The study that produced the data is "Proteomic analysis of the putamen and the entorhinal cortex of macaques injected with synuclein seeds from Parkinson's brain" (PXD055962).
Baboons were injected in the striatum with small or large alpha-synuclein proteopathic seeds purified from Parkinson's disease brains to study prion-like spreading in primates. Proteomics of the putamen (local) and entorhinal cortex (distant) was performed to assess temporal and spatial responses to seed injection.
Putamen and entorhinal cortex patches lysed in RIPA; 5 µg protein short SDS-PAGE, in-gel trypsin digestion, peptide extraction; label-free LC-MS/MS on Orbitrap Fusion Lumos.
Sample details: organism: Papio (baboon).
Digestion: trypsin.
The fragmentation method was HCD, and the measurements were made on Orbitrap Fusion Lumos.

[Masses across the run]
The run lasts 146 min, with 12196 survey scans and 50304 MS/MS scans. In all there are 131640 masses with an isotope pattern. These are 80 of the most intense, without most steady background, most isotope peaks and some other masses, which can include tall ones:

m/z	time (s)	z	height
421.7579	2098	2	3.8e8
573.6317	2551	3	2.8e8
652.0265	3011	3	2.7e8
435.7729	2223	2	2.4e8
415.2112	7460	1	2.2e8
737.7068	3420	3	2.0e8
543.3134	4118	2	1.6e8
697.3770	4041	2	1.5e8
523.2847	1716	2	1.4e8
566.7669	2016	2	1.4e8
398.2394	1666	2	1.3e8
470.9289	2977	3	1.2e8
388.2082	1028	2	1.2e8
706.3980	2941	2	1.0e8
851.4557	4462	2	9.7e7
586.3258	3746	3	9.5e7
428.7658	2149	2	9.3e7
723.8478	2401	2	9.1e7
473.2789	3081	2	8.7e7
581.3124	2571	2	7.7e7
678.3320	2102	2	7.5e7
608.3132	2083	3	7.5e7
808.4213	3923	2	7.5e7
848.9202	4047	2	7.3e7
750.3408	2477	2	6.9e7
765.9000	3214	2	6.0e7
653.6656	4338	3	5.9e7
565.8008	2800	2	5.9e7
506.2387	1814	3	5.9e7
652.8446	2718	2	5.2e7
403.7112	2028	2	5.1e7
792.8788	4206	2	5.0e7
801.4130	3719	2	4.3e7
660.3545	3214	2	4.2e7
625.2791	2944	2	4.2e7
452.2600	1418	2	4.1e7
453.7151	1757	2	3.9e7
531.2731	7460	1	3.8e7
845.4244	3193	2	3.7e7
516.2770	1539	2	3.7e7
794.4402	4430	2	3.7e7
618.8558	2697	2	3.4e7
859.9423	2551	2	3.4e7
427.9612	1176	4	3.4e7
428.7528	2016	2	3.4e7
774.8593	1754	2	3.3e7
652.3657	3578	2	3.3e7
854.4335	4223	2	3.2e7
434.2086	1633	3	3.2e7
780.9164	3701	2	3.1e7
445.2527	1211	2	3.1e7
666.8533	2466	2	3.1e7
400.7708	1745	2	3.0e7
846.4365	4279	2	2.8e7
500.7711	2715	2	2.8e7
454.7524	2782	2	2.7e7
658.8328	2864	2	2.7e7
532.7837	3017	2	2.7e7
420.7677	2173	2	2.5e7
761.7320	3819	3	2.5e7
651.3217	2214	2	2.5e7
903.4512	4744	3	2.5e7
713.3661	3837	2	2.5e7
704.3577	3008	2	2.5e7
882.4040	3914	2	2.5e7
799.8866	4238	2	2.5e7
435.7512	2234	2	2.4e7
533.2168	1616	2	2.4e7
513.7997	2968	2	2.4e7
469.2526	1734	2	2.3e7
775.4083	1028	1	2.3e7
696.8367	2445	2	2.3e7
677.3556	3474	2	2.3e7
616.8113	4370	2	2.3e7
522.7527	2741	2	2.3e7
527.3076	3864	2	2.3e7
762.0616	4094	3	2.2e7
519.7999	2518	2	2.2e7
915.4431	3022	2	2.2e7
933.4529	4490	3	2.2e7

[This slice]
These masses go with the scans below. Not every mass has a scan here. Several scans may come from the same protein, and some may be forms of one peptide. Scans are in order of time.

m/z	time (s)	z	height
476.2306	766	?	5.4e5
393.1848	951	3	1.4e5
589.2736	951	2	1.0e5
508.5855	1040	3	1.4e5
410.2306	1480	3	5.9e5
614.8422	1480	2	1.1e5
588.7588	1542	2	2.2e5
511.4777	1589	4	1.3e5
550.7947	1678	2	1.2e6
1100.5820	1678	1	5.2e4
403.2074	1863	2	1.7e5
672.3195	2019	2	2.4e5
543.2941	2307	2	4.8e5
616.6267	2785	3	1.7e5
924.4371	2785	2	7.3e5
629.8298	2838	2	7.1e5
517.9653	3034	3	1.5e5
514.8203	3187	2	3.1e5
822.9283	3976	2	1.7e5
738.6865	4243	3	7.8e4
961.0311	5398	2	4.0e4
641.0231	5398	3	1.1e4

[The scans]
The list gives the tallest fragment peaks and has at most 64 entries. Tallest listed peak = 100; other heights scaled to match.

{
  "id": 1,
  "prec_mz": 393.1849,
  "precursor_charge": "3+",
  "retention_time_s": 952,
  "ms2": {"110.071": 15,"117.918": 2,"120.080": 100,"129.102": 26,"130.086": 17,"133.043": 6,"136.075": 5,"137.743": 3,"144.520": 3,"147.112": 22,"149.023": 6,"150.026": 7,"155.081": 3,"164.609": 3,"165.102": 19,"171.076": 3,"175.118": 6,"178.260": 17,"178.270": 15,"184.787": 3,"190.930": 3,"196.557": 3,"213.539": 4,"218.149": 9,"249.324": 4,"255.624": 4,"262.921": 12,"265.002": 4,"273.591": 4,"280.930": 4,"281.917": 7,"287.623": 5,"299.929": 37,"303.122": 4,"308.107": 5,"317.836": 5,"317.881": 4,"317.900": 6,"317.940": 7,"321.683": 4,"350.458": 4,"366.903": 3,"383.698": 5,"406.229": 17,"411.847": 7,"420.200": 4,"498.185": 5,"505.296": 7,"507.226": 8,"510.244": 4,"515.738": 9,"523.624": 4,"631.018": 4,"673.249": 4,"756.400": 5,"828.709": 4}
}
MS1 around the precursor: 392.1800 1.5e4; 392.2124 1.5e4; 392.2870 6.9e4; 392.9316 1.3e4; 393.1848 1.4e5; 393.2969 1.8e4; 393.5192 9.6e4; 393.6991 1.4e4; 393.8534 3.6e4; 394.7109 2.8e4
Peptide call: FC[Carbamidomethyl]NNHVSTAK (0.99)
What each peak is: [(110.071, "immonium H"), (120.080, "immonium F"), (129.102, "y1-H2O"), (130.086, "y1-NH3"), (133.043, "immonium C(cam)"), (147.112, "y1"), (218.149, "y2"), (308.107, "b2"), (321.683, "y6++"), (406.229, "y4"), (505.296, "y5"), (515.738, "y9++"), (673.249, "b5"), (756.400, "y7")]

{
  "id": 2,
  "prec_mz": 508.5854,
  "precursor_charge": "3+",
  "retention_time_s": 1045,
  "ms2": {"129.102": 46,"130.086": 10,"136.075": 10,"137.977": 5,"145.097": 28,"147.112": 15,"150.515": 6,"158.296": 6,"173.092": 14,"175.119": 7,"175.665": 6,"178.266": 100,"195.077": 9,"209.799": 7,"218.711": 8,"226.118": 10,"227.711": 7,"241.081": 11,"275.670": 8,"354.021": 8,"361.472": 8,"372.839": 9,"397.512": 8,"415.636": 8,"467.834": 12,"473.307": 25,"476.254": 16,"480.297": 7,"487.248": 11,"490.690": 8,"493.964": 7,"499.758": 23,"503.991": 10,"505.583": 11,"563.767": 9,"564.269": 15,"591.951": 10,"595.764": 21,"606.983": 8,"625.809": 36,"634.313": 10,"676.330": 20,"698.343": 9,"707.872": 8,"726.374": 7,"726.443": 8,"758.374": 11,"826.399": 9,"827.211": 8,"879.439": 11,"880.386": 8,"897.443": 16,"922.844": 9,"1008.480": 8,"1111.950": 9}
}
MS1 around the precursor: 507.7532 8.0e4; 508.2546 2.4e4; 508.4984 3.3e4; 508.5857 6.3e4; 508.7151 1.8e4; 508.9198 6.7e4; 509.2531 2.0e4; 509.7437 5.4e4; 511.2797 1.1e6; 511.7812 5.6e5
Peptide call: TATPQQAQEVH[Carbamidomethyl]EK (0.55) or TATPQQAQE[Carbamidomethyl]VHEK (0.10) or TATPQQAQEVHE[Carbamidomethyl]K (0.10)
The site of the modification is ambiguous.
What each peak is for the first candidate: [(129.102, "y1-H2O"), (130.086, "y1-NH3"), (145.097, "a2"), (147.112, "y1"), (173.092, "b2"), (625.809, "y10++"), (676.330, "y11++"), (698.343, "b7"), (826.399, "b8"), (879.439, "y7-H2O"), (897.443, "y7"), (1008.480, "y8-NH3")]

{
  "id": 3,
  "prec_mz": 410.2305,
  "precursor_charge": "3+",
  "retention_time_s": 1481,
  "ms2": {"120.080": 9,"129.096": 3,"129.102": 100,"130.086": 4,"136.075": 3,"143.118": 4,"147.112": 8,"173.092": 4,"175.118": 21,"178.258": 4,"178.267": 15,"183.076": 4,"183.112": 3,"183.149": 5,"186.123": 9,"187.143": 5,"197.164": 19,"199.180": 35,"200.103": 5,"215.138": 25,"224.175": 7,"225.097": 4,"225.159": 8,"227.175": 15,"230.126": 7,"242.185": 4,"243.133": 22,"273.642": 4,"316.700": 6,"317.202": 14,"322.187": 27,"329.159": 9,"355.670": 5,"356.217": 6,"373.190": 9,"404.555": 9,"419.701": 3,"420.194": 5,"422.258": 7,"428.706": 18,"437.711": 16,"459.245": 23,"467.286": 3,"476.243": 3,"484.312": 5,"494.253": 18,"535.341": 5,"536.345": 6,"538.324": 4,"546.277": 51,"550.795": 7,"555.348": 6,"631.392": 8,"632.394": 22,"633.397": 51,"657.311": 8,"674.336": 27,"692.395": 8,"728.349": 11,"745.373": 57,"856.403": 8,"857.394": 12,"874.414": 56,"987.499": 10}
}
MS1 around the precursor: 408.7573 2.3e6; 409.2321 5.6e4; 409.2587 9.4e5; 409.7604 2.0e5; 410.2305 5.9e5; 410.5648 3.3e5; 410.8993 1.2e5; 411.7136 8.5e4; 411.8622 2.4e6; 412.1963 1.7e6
Peptide call: KLLEAQSHFR (0.99)
What each peak is: [(120.080, "immonium F"), (175.118, "y1"), (199.180, "LL-CO internal"), (200.103, "AQ internal"), (215.138, "LE-CO internal"), (224.175, "b2-H2O"), (225.097, "SH internal"), (225.159, "b2-NH3"), (227.175, "LL internal"), (230.126, "y3++"), (242.185, "b2"), (243.133, "LE internal"), (273.642, "y4++"), (322.187, "y2"), (329.159, "y5-NH3++"), (356.217, "LLE internal"), (373.190, "y6++"), (404.555, "parent-NH3+++"), (428.706, "y7-H2O++"), (437.711, "y7++"), (459.245, "y3"), (467.286, "b4-NH3"), (484.312, "b4"), (494.253, "y8++"), (538.324, "b5-NH3"), (546.277, "y4"), (550.795, "y9++"), (555.348, "b5"), (657.311, "y5-NH3"), (674.336, "y5"), (728.349, "y6-NH3"), (745.373, "y6"), (856.403, "y7-H2O"), (857.394, "y7-NH3"), (874.414, "y7"), (987.499, "y8")]

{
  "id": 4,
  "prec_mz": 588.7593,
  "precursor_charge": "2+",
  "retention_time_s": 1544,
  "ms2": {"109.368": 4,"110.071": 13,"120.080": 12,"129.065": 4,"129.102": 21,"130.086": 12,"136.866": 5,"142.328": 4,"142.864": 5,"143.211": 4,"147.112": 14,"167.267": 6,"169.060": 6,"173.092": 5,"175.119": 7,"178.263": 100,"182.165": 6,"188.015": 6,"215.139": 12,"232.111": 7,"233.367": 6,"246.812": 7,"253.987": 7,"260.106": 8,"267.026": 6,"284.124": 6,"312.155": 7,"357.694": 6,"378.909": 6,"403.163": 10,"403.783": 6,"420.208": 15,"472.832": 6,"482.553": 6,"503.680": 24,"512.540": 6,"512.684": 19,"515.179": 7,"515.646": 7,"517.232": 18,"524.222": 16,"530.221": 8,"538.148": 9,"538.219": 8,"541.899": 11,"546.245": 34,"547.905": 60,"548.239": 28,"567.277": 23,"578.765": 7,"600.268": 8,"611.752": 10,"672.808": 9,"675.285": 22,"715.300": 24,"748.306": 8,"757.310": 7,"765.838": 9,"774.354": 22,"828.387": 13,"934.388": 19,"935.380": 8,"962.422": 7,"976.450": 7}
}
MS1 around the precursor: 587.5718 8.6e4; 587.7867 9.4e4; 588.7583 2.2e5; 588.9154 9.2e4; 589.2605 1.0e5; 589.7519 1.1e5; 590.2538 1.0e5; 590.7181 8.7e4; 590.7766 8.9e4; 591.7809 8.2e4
Peptide call: LEC[Carbamidomethyl]VEPNC[Carbamidomethyl]R (0.99)
What each peak is: [(175.119, "y1"), (215.139, "a2"), (403.163, "b3"), (546.245, "y4"), (675.285, "y5"), (774.354, "y6"), (934.388, "y7")]

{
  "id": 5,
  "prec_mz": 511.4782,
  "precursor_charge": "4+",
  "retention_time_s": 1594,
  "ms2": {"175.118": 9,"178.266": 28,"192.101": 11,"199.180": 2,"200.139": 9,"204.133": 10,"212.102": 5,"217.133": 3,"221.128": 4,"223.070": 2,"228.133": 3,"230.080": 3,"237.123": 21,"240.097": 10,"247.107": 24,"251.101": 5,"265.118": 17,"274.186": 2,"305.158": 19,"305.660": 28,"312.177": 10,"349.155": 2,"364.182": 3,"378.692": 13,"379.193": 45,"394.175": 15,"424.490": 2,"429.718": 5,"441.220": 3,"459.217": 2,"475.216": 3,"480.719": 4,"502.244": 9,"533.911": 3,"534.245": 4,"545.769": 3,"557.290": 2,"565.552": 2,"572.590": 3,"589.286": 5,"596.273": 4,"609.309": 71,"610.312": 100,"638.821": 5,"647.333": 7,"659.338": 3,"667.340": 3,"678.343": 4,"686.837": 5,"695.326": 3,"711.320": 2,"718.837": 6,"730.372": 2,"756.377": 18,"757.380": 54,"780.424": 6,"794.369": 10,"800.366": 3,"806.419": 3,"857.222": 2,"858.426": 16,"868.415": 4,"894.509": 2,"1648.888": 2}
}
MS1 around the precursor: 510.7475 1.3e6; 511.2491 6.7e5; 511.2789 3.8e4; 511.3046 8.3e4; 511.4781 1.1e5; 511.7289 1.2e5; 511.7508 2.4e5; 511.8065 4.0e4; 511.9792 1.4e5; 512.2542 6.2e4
Peptide call: EQADYC[Carbamidomethyl]VSHM[Oxidation]KPYVDGK (0.90)
What each peak is: [(204.133, "y2"), (240.097, "b2-H2O"), (364.182, "y9+++"), (533.911, "y13+++"), (534.245, "y13+++ isotope"), (545.769, "y9++"), (557.290, "y10-CH4SO++"), (589.286, "y10++"), (638.821, "y11++"), (678.343, "y6"), (686.837, "y12-CH4SO++"), (718.837, "y12++"), (800.366, "y13++")]

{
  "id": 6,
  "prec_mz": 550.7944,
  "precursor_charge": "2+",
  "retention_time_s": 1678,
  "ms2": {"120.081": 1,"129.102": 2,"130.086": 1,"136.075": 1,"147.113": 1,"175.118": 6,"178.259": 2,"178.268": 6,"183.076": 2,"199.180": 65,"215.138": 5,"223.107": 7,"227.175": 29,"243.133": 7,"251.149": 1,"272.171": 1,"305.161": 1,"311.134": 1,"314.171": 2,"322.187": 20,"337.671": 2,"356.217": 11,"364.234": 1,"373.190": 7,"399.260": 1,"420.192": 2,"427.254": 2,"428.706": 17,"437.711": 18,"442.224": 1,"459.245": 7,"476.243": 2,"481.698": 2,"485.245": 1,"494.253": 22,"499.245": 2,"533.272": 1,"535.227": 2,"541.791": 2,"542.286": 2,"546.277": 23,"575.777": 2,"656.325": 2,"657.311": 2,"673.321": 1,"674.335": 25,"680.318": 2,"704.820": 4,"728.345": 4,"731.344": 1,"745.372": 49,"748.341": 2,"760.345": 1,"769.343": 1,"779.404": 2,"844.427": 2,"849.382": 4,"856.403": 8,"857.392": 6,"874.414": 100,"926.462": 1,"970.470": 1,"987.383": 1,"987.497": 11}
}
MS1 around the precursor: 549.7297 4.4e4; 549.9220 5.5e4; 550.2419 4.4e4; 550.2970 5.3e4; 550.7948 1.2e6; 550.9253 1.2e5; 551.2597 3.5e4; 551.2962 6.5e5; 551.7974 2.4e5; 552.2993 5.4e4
Relative to scan 3, the neutral mass is about 128.10 Da lighter. Recurring here: that scan's y4, y5, y6, y6++, y7, y7++, y8 and y8++. Shifted by that mass: that scan's b4 to 356.217 (b3 here), b5 to 427.254 (b4 here).
Peptide call: LLEAQSHFR (0.99)
What each peak is: [(120.081, "immonium F"), (175.118, "y1"), (199.180, "a2"), (215.138, "LE-CO internal"), (227.175, "b2"), (243.133, "LE internal"), (305.161, "y2-NH3"), (314.171, "LEA internal"), (322.187, "y2"), (337.671, "y5++"), (356.217, "b3"), (373.190, "y6++"), (399.260, "a4"), (427.254, "b4"), (428.706, "y7-H2O++"), (437.711, "y7++"), (459.245, "y3"), (485.245, "y8-H2O++"), (494.253, "y8++"), (541.791, "parent-H2O++"), (542.286, "parent-NH3++"), (546.277, "y4"), (656.325, "y5-H2O"), (657.311, "y5-NH3"), (674.335, "y5"), (728.345, "y6-NH3"), (745.372, "y6"), (779.404, "b7"), (856.403, "y7-H2O"), (857.392, "y7-NH3"), (874.414, "y7"), (926.462, "b8"), (970.470, "y8-NH3"), (987.497, "y8")]

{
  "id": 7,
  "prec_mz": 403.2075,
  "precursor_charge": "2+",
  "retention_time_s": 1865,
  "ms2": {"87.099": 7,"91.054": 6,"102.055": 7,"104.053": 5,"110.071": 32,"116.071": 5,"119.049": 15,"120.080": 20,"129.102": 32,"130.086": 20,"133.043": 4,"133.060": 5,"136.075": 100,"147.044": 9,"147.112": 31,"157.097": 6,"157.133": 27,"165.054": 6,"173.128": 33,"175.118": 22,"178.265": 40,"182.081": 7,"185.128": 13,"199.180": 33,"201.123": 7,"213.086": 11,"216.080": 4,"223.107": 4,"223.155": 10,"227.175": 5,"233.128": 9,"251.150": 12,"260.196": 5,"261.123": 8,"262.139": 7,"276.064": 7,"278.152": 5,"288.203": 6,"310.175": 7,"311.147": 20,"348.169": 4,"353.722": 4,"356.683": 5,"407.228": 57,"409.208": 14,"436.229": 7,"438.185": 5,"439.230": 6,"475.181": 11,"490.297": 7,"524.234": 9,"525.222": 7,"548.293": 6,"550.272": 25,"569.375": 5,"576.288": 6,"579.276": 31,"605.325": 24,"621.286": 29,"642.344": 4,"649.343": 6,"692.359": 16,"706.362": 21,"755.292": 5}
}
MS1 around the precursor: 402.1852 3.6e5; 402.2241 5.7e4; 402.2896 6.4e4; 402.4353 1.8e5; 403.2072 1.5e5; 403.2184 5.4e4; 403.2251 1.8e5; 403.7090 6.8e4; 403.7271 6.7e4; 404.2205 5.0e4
Peptide call: LAPDFDK (0.98)
What each peak is: [(120.080, "immonium F"), (129.102, "y1-H2O"), (130.086, "y1-NH3"), (147.112, "y1"), (157.133, "a2"), (185.128, "b2"), (262.139, "y2"), (311.147, "y5++"), (409.208, "y3"), (475.181, "PDFD internal"), (524.234, "y4"), (621.286, "y5")]
Further peaks fit a co-eluting peptide: VGVNGFGR/2 at m/z 403.22, with b2 157.097, y1 175.118, y4 436.229, y5 550.272, y6 649.343, y7 706.362

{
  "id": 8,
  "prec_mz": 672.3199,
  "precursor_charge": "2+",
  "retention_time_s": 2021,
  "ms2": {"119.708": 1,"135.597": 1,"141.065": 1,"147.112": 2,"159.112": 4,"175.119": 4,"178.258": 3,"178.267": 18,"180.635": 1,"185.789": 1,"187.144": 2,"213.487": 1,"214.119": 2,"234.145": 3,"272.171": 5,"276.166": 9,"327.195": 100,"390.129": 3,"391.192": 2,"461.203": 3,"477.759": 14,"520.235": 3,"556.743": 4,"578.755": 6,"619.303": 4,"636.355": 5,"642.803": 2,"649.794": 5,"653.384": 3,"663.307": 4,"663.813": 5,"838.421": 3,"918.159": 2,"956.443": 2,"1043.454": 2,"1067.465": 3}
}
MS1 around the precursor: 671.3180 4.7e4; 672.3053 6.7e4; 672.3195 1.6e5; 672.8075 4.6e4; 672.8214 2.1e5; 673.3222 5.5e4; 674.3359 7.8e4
Peptide call: [Gln->pyro-Glu]-QYDVSDPQRPR (0.90)
What each peak is: [(175.119, "y1"), (272.171, "y2"), (327.195, "y5++"), (390.129, "b3"), (477.759, "y8++"), (636.355, "y5-NH3"), (653.384, "y5"), (663.813, "parent-NH3++"), (838.421, "y7-NH3")]

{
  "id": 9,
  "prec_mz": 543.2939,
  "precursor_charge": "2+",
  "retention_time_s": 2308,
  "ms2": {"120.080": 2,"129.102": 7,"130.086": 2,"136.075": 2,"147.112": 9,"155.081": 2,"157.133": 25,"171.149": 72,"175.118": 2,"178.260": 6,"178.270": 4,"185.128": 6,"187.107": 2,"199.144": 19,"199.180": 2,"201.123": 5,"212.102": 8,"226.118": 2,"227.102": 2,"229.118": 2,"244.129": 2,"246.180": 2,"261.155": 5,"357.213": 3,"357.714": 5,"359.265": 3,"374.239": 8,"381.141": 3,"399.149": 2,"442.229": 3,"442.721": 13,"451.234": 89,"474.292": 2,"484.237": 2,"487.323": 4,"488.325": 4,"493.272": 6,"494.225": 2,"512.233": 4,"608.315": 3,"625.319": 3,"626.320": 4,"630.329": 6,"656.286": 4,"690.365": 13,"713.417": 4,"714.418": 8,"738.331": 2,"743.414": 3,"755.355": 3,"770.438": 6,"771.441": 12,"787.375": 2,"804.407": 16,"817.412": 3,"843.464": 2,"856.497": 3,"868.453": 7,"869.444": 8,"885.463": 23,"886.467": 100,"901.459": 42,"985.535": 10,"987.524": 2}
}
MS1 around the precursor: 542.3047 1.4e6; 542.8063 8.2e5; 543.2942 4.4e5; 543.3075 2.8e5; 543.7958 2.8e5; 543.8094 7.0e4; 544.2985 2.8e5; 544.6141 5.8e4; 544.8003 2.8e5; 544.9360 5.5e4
Peptide call: ALPNSEDLVK (0.99)
What each peak is: [(129.102, "y1-H2O"), (130.086, "y1-NH3"), (147.112, "y1"), (157.133, "a2"), (185.128, "b2"), (246.180, "y2"), (359.265, "y3"), (442.229, "y8-H2O++"), (442.721, "y8-NH3++"), (451.234, "y8++"), (474.292, "y4"), (656.286, "PNSEDL internal"), (690.365, "y6"), (787.375, "y7-NH3"), (804.407, "y7"), (901.459, "y8")]

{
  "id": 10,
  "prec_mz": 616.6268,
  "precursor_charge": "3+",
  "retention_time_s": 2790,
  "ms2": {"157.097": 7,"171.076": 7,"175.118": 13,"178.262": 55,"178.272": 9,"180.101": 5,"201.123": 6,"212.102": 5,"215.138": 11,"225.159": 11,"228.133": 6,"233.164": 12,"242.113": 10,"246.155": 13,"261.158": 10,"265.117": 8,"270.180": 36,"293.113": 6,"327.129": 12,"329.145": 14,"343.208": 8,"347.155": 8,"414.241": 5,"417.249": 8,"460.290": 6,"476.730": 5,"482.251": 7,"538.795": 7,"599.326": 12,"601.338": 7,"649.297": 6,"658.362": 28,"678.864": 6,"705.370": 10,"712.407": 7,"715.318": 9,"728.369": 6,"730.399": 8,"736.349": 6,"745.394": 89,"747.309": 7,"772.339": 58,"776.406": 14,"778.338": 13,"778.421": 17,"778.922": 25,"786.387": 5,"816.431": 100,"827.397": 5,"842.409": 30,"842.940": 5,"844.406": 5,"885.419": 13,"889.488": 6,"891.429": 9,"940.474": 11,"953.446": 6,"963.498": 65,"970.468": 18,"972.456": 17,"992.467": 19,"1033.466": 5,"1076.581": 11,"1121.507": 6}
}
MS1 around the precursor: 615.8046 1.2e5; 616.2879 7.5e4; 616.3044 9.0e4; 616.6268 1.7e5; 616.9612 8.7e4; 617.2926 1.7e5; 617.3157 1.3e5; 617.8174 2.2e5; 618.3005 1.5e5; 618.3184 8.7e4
Peptide call: EAYMGNVLQGGEGQAPAR (0.90)
What each peak is: [(175.118, "y1"), (246.155, "y2"), (343.208, "y3"), (414.241, "y4"), (476.730, "y10-H2O++"), (599.326, "y6"), (728.369, "y7"), (747.309, "b7-H2O"), (842.409, "y9"), (953.446, "y10-NH3"), (970.468, "y10")]
Further peaks fit a co-eluting peptide: GVLFASGQNLAR/2 at m/z 616.84, with b2 157.097, b3 270.180, b4 417.249, y5 601.338, y6 658.362, y7 745.394, y8 816.431, y9 963.498, y10 1076.581

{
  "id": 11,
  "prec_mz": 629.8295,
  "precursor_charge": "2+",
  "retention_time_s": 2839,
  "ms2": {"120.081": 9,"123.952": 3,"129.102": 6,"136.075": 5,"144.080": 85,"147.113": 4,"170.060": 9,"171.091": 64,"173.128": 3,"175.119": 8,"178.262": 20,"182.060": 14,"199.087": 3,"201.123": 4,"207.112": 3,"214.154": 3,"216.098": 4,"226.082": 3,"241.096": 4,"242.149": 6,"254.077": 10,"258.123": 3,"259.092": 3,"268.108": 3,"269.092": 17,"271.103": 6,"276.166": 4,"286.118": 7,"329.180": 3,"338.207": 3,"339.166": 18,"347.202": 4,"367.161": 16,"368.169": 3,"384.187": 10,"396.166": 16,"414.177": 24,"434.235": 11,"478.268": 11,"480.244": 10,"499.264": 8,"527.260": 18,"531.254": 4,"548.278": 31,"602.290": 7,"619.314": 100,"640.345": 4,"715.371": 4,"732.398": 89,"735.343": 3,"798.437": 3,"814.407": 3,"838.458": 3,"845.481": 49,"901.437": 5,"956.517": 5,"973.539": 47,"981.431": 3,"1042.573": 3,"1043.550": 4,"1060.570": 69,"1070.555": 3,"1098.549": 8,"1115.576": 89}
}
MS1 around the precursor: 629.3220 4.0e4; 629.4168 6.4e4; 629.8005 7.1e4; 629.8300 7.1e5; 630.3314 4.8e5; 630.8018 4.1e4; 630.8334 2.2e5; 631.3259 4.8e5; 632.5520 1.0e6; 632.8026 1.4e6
Peptide call: HFELGEDKKR (0.90)
What each peak is: [(120.081, "immonium F"), (175.119, "y1"), (396.166, "b3-H2O"), (414.177, "b3"), (499.264, "a4"), (527.260, "b4"), (715.371, "y6-NH3"), (732.398, "y6"), (845.481, "y7"), (956.517, "y8-H2O")]

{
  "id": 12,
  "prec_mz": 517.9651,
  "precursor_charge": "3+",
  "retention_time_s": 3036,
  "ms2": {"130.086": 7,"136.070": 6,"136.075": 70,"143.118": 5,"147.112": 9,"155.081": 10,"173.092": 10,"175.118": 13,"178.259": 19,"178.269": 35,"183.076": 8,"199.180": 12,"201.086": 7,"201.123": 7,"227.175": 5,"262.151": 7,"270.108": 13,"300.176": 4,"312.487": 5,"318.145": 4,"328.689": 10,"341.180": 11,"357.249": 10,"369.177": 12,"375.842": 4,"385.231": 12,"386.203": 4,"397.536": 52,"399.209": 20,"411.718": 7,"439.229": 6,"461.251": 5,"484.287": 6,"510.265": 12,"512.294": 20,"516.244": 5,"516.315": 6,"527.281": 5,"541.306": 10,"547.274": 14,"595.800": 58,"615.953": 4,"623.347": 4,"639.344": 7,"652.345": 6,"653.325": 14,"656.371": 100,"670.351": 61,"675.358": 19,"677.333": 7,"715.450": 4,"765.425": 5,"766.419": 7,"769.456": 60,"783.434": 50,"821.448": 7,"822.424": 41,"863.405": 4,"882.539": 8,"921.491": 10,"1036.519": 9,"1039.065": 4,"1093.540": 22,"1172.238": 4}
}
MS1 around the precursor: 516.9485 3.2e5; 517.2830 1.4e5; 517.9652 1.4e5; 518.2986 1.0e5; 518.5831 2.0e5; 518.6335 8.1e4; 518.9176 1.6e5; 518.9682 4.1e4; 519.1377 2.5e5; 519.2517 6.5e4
Peptide call: KQNLGELIGT[Dehydrated]LNAAK (0.90)
What each peak is: [(130.086, "y1-NH3"), (147.112, "y1"), (199.180, "LI-CO internal"), (201.123, "y2-NH3"), (227.175, "LI internal"), (262.151, "b5-H2O++"), (300.176, "y6++"), (328.689, "y7++"), (385.231, "y8++"), (386.203, "y4-NH3"), (484.287, "b4"), (512.294, "parent-NH3+++"), (516.315, "y5"), (541.306, "b5"), (623.347, "b12-H2O++"), (639.344, "y7-NH3"), (652.345, "b6-H2O"), (653.325, "b6-NH3"), (656.371, "y7"), (670.351, "b6"), (765.425, "b7-H2O"), (769.456, "y8"), (783.434, "b7"), (882.539, "y9")]

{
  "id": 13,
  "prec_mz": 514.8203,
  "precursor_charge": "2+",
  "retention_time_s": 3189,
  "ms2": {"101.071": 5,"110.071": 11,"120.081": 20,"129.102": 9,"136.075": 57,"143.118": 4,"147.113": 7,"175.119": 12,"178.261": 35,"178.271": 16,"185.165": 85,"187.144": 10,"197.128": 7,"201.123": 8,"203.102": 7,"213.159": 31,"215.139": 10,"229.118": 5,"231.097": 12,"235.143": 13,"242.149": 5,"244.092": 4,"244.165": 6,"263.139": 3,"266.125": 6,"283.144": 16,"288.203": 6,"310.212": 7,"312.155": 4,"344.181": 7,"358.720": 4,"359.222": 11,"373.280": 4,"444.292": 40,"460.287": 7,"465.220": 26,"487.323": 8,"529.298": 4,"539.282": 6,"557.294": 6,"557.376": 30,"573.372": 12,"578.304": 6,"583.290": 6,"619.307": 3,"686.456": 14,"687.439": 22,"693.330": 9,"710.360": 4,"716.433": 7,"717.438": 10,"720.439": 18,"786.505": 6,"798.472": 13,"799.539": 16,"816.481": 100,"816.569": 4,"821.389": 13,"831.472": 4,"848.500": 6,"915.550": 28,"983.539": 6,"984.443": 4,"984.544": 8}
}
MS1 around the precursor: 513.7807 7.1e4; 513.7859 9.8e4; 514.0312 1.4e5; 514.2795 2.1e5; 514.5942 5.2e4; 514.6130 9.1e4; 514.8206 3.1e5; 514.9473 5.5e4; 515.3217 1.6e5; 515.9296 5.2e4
Peptide call: IVESLNLLK (0.99)
What each peak is: [(129.102, "y1-H2O"), (147.113, "y1"), (185.165, "a2"), (213.159, "b2"), (244.165, "y4++"), (373.280, "y3"), (487.323, "y4"), (687.439, "y6"), (798.472, "y7-H2O"), (816.481, "y7"), (915.550, "y8")]
Further peaks fit a co-eluting peptide: TEIIILATR/2 at m/z 515.32, with y1 175.119, b2 231.097, b3 344.181, y4 460.287, y5 573.372, y6 686.456, y7 799.539

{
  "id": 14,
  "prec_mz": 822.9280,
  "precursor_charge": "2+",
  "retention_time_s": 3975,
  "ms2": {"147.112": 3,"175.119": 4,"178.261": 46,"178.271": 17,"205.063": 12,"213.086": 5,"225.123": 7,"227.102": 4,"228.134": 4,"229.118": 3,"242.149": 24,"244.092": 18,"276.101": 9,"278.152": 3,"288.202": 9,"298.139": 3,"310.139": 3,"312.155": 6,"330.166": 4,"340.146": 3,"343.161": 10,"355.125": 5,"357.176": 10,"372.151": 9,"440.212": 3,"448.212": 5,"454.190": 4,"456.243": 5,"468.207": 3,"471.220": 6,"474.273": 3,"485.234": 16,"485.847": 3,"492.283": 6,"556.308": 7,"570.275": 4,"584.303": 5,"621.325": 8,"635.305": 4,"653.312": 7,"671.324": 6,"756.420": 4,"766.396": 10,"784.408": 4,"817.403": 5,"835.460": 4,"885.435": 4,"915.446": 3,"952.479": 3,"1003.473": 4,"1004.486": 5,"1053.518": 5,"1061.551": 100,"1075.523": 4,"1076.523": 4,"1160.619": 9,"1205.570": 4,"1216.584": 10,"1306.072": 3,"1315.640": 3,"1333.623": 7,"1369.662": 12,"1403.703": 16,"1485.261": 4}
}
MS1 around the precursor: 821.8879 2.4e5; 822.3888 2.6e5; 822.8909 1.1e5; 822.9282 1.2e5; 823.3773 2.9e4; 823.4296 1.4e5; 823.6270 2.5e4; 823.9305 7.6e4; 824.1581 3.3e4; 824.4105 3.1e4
Peptide call: LQDQVPETIETLMK (0.99)
What each peak is: [(147.112, "y1"), (225.123, "b2-NH3"), (227.102, "PE internal"), (228.134, "QV internal"), (242.149, "b2"), (244.092, "QD internal"), (278.152, "y2"), (340.146, "b3-NH3"), (343.161, "DQV internal"), (357.176, "b3"), (372.151, "QDQ internal"), (440.212, "DQVP internal"), (468.207, "b4-NH3"), (471.220, "QDQV internal"), (474.273, "y4-H2O"), (485.234, "b4"), (492.283, "y4"), (556.308, "a5"), (570.275, "PETIE internal"), (584.303, "b5"), (621.325, "y5"), (671.324, "PETIET internal"), (835.460, "y7"), (1061.551, "y9"), (1160.619, "y10"), (1403.703, "y12")]
Further peaks fit a co-eluting peptide: VETVYTYLLDGESR/2 at m/z 822.91, with y1 175.119, b2 229.118, b3 330.166, y4 448.212, y9 1053.518, y10 1216.584, y11 1315.640

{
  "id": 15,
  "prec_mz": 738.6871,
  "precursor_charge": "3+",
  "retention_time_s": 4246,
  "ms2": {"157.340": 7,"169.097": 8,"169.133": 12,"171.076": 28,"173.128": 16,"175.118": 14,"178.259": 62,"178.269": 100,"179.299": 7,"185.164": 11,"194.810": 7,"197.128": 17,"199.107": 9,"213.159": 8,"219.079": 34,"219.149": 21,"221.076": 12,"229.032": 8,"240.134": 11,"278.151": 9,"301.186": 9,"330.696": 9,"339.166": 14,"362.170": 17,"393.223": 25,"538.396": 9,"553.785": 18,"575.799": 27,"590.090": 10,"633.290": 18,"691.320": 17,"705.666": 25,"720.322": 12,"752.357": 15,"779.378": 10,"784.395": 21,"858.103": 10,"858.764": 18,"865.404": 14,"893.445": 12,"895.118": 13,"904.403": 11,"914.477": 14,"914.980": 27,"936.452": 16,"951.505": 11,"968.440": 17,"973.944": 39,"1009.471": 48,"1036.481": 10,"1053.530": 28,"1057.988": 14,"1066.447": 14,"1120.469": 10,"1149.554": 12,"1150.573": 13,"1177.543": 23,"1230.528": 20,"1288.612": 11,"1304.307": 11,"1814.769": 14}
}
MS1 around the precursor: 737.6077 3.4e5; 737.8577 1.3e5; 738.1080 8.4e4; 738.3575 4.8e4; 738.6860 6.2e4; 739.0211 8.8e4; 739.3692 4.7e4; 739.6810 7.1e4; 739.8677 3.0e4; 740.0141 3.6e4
Peptide call: VPADTEVVC[Carbamidomethyl]APPTAYIDFAR and a sodium ion in place of a proton (+21.982 Da), position not fixed by the fragments (0.40)
What each peak is: [(169.133, "a2"), (175.118, "y1"), (197.128, "b2"), (393.223, "y3"), (575.799, "y10++"), (691.320, "y12++"), (705.666, "y19+++"), (784.395, "y6"), (973.944, "y17++"), (1009.471, "y18++"), (1053.530, "y9"), (1057.988, "y19++"), (1150.573, "y10")]

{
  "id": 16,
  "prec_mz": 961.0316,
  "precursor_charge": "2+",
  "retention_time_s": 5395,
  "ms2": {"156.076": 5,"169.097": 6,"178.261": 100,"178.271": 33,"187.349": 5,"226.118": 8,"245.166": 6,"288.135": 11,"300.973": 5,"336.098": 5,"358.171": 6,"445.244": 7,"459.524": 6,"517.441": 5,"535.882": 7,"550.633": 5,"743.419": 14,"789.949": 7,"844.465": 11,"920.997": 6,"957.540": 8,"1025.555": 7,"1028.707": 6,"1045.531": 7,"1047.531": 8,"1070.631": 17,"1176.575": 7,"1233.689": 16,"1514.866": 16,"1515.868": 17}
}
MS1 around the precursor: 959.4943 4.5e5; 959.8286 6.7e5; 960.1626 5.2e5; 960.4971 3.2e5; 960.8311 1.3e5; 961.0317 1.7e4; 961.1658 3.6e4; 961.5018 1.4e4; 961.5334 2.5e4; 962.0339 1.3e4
Peptide call: FSATPALYILTPFNPIR (0.90)
What each peak is: [(288.135, "b3-H2O"), (445.244, "PALY internal"), (743.419, "y6"), (844.465, "y7"), (957.540, "y8"), (1070.631, "y9"), (1233.689, "y10"), (1514.866, "y13"), (1515.868, "y13 isotope")]

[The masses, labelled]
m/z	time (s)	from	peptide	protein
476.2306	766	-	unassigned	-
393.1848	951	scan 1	FC[Carbamidomethyl]NNHVSTAK	ATP8A1
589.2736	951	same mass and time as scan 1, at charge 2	FC[Carbamidomethyl]NNHVSTAK	ATP8A1
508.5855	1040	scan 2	TATPQQAQEVH[Carbamidomethyl]EK (uncertain)	Triosephosphate isomerase (A0A096NGJ9), if the peptide is right
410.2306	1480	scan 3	KLLEAQSHFR	SPTAN1
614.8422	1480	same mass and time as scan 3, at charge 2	KLLEAQSHFR	SPTAN1
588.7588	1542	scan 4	LEC[Carbamidomethyl]VEPNC[Carbamidomethyl]R	60S ribosomal protein L36a-like (A0A096ML26)
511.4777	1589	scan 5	EQADYC[Carbamidomethyl]VSHM[Oxidation]KPYVDGK	SPTAN1
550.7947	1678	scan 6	LLEAQSHFR	SPTAN1
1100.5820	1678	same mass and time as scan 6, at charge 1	LLEAQSHFR	SPTAN1
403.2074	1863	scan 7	LAPDFDK	OPA1
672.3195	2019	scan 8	[Gln->pyro-Glu]-QYDVSDPQRPR	SELENBP1
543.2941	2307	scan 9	ALPNSEDLVK	OPA1
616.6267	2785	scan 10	EAYMGNVLQGGEGQAPAR	ACAT1
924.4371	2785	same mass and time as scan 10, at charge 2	EAYMGNVLQGGEGQAPAR	ACAT1
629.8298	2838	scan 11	HFELGEDKKR	60S ribosomal protein L36a-like (A0A096ML26)
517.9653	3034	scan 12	KQNLGELIGT[Dehydrated]LNAAK	Triosephosphate isomerase (A0A096NGJ9)
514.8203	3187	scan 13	IVESLNLLK	OPA1
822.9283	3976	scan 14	LQDQVPETIETLMK	ATP8A1
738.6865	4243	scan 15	VPADTEVVC[Carbamidomethyl]APPTAYIDFAR with a sodium ion in place of a proton (+21.982 Da) (unlocalised) (only a guess)	Triosephosphate isomerase (A0A096NGJ9), if the peptide is right
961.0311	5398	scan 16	FSATPALYILTPFNPIR	SCN2A
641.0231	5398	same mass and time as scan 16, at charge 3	FSATPALYILTPFNPIR	SCN2A

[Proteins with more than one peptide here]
- Scans 1 and 14: 2 peptides of Phospholipid-transporting ATPase (ATP8A1, A0A2I3LYV0, Papio anubis). These scans cover residues 139-148 and 738-751 of its 1239 residues.
- Scans 3, 5 and 6: 3 peptides of Spectrin alpha chain, non-erythrocytic 1 (SPTAN1, A0A2I3M9C3, Papio anubis). These scans cover residues 2219-2228 and 2577-2593 of its 2613 residues.
- Scans 4 and 11: 2 peptides of 60S ribosomal protein L36a-like (A0A096ML26, Papio anubis). These scans cover residues 70-78 and 90-99 of its 106 residues.
- Scans 7, 9 and 13: 3 peptides of Dynamin-like GTPase OPA1, mitochondrial (OPA1, A0A096N7T0, Papio anubis). These scans cover residues 155-180 of its 997 residues.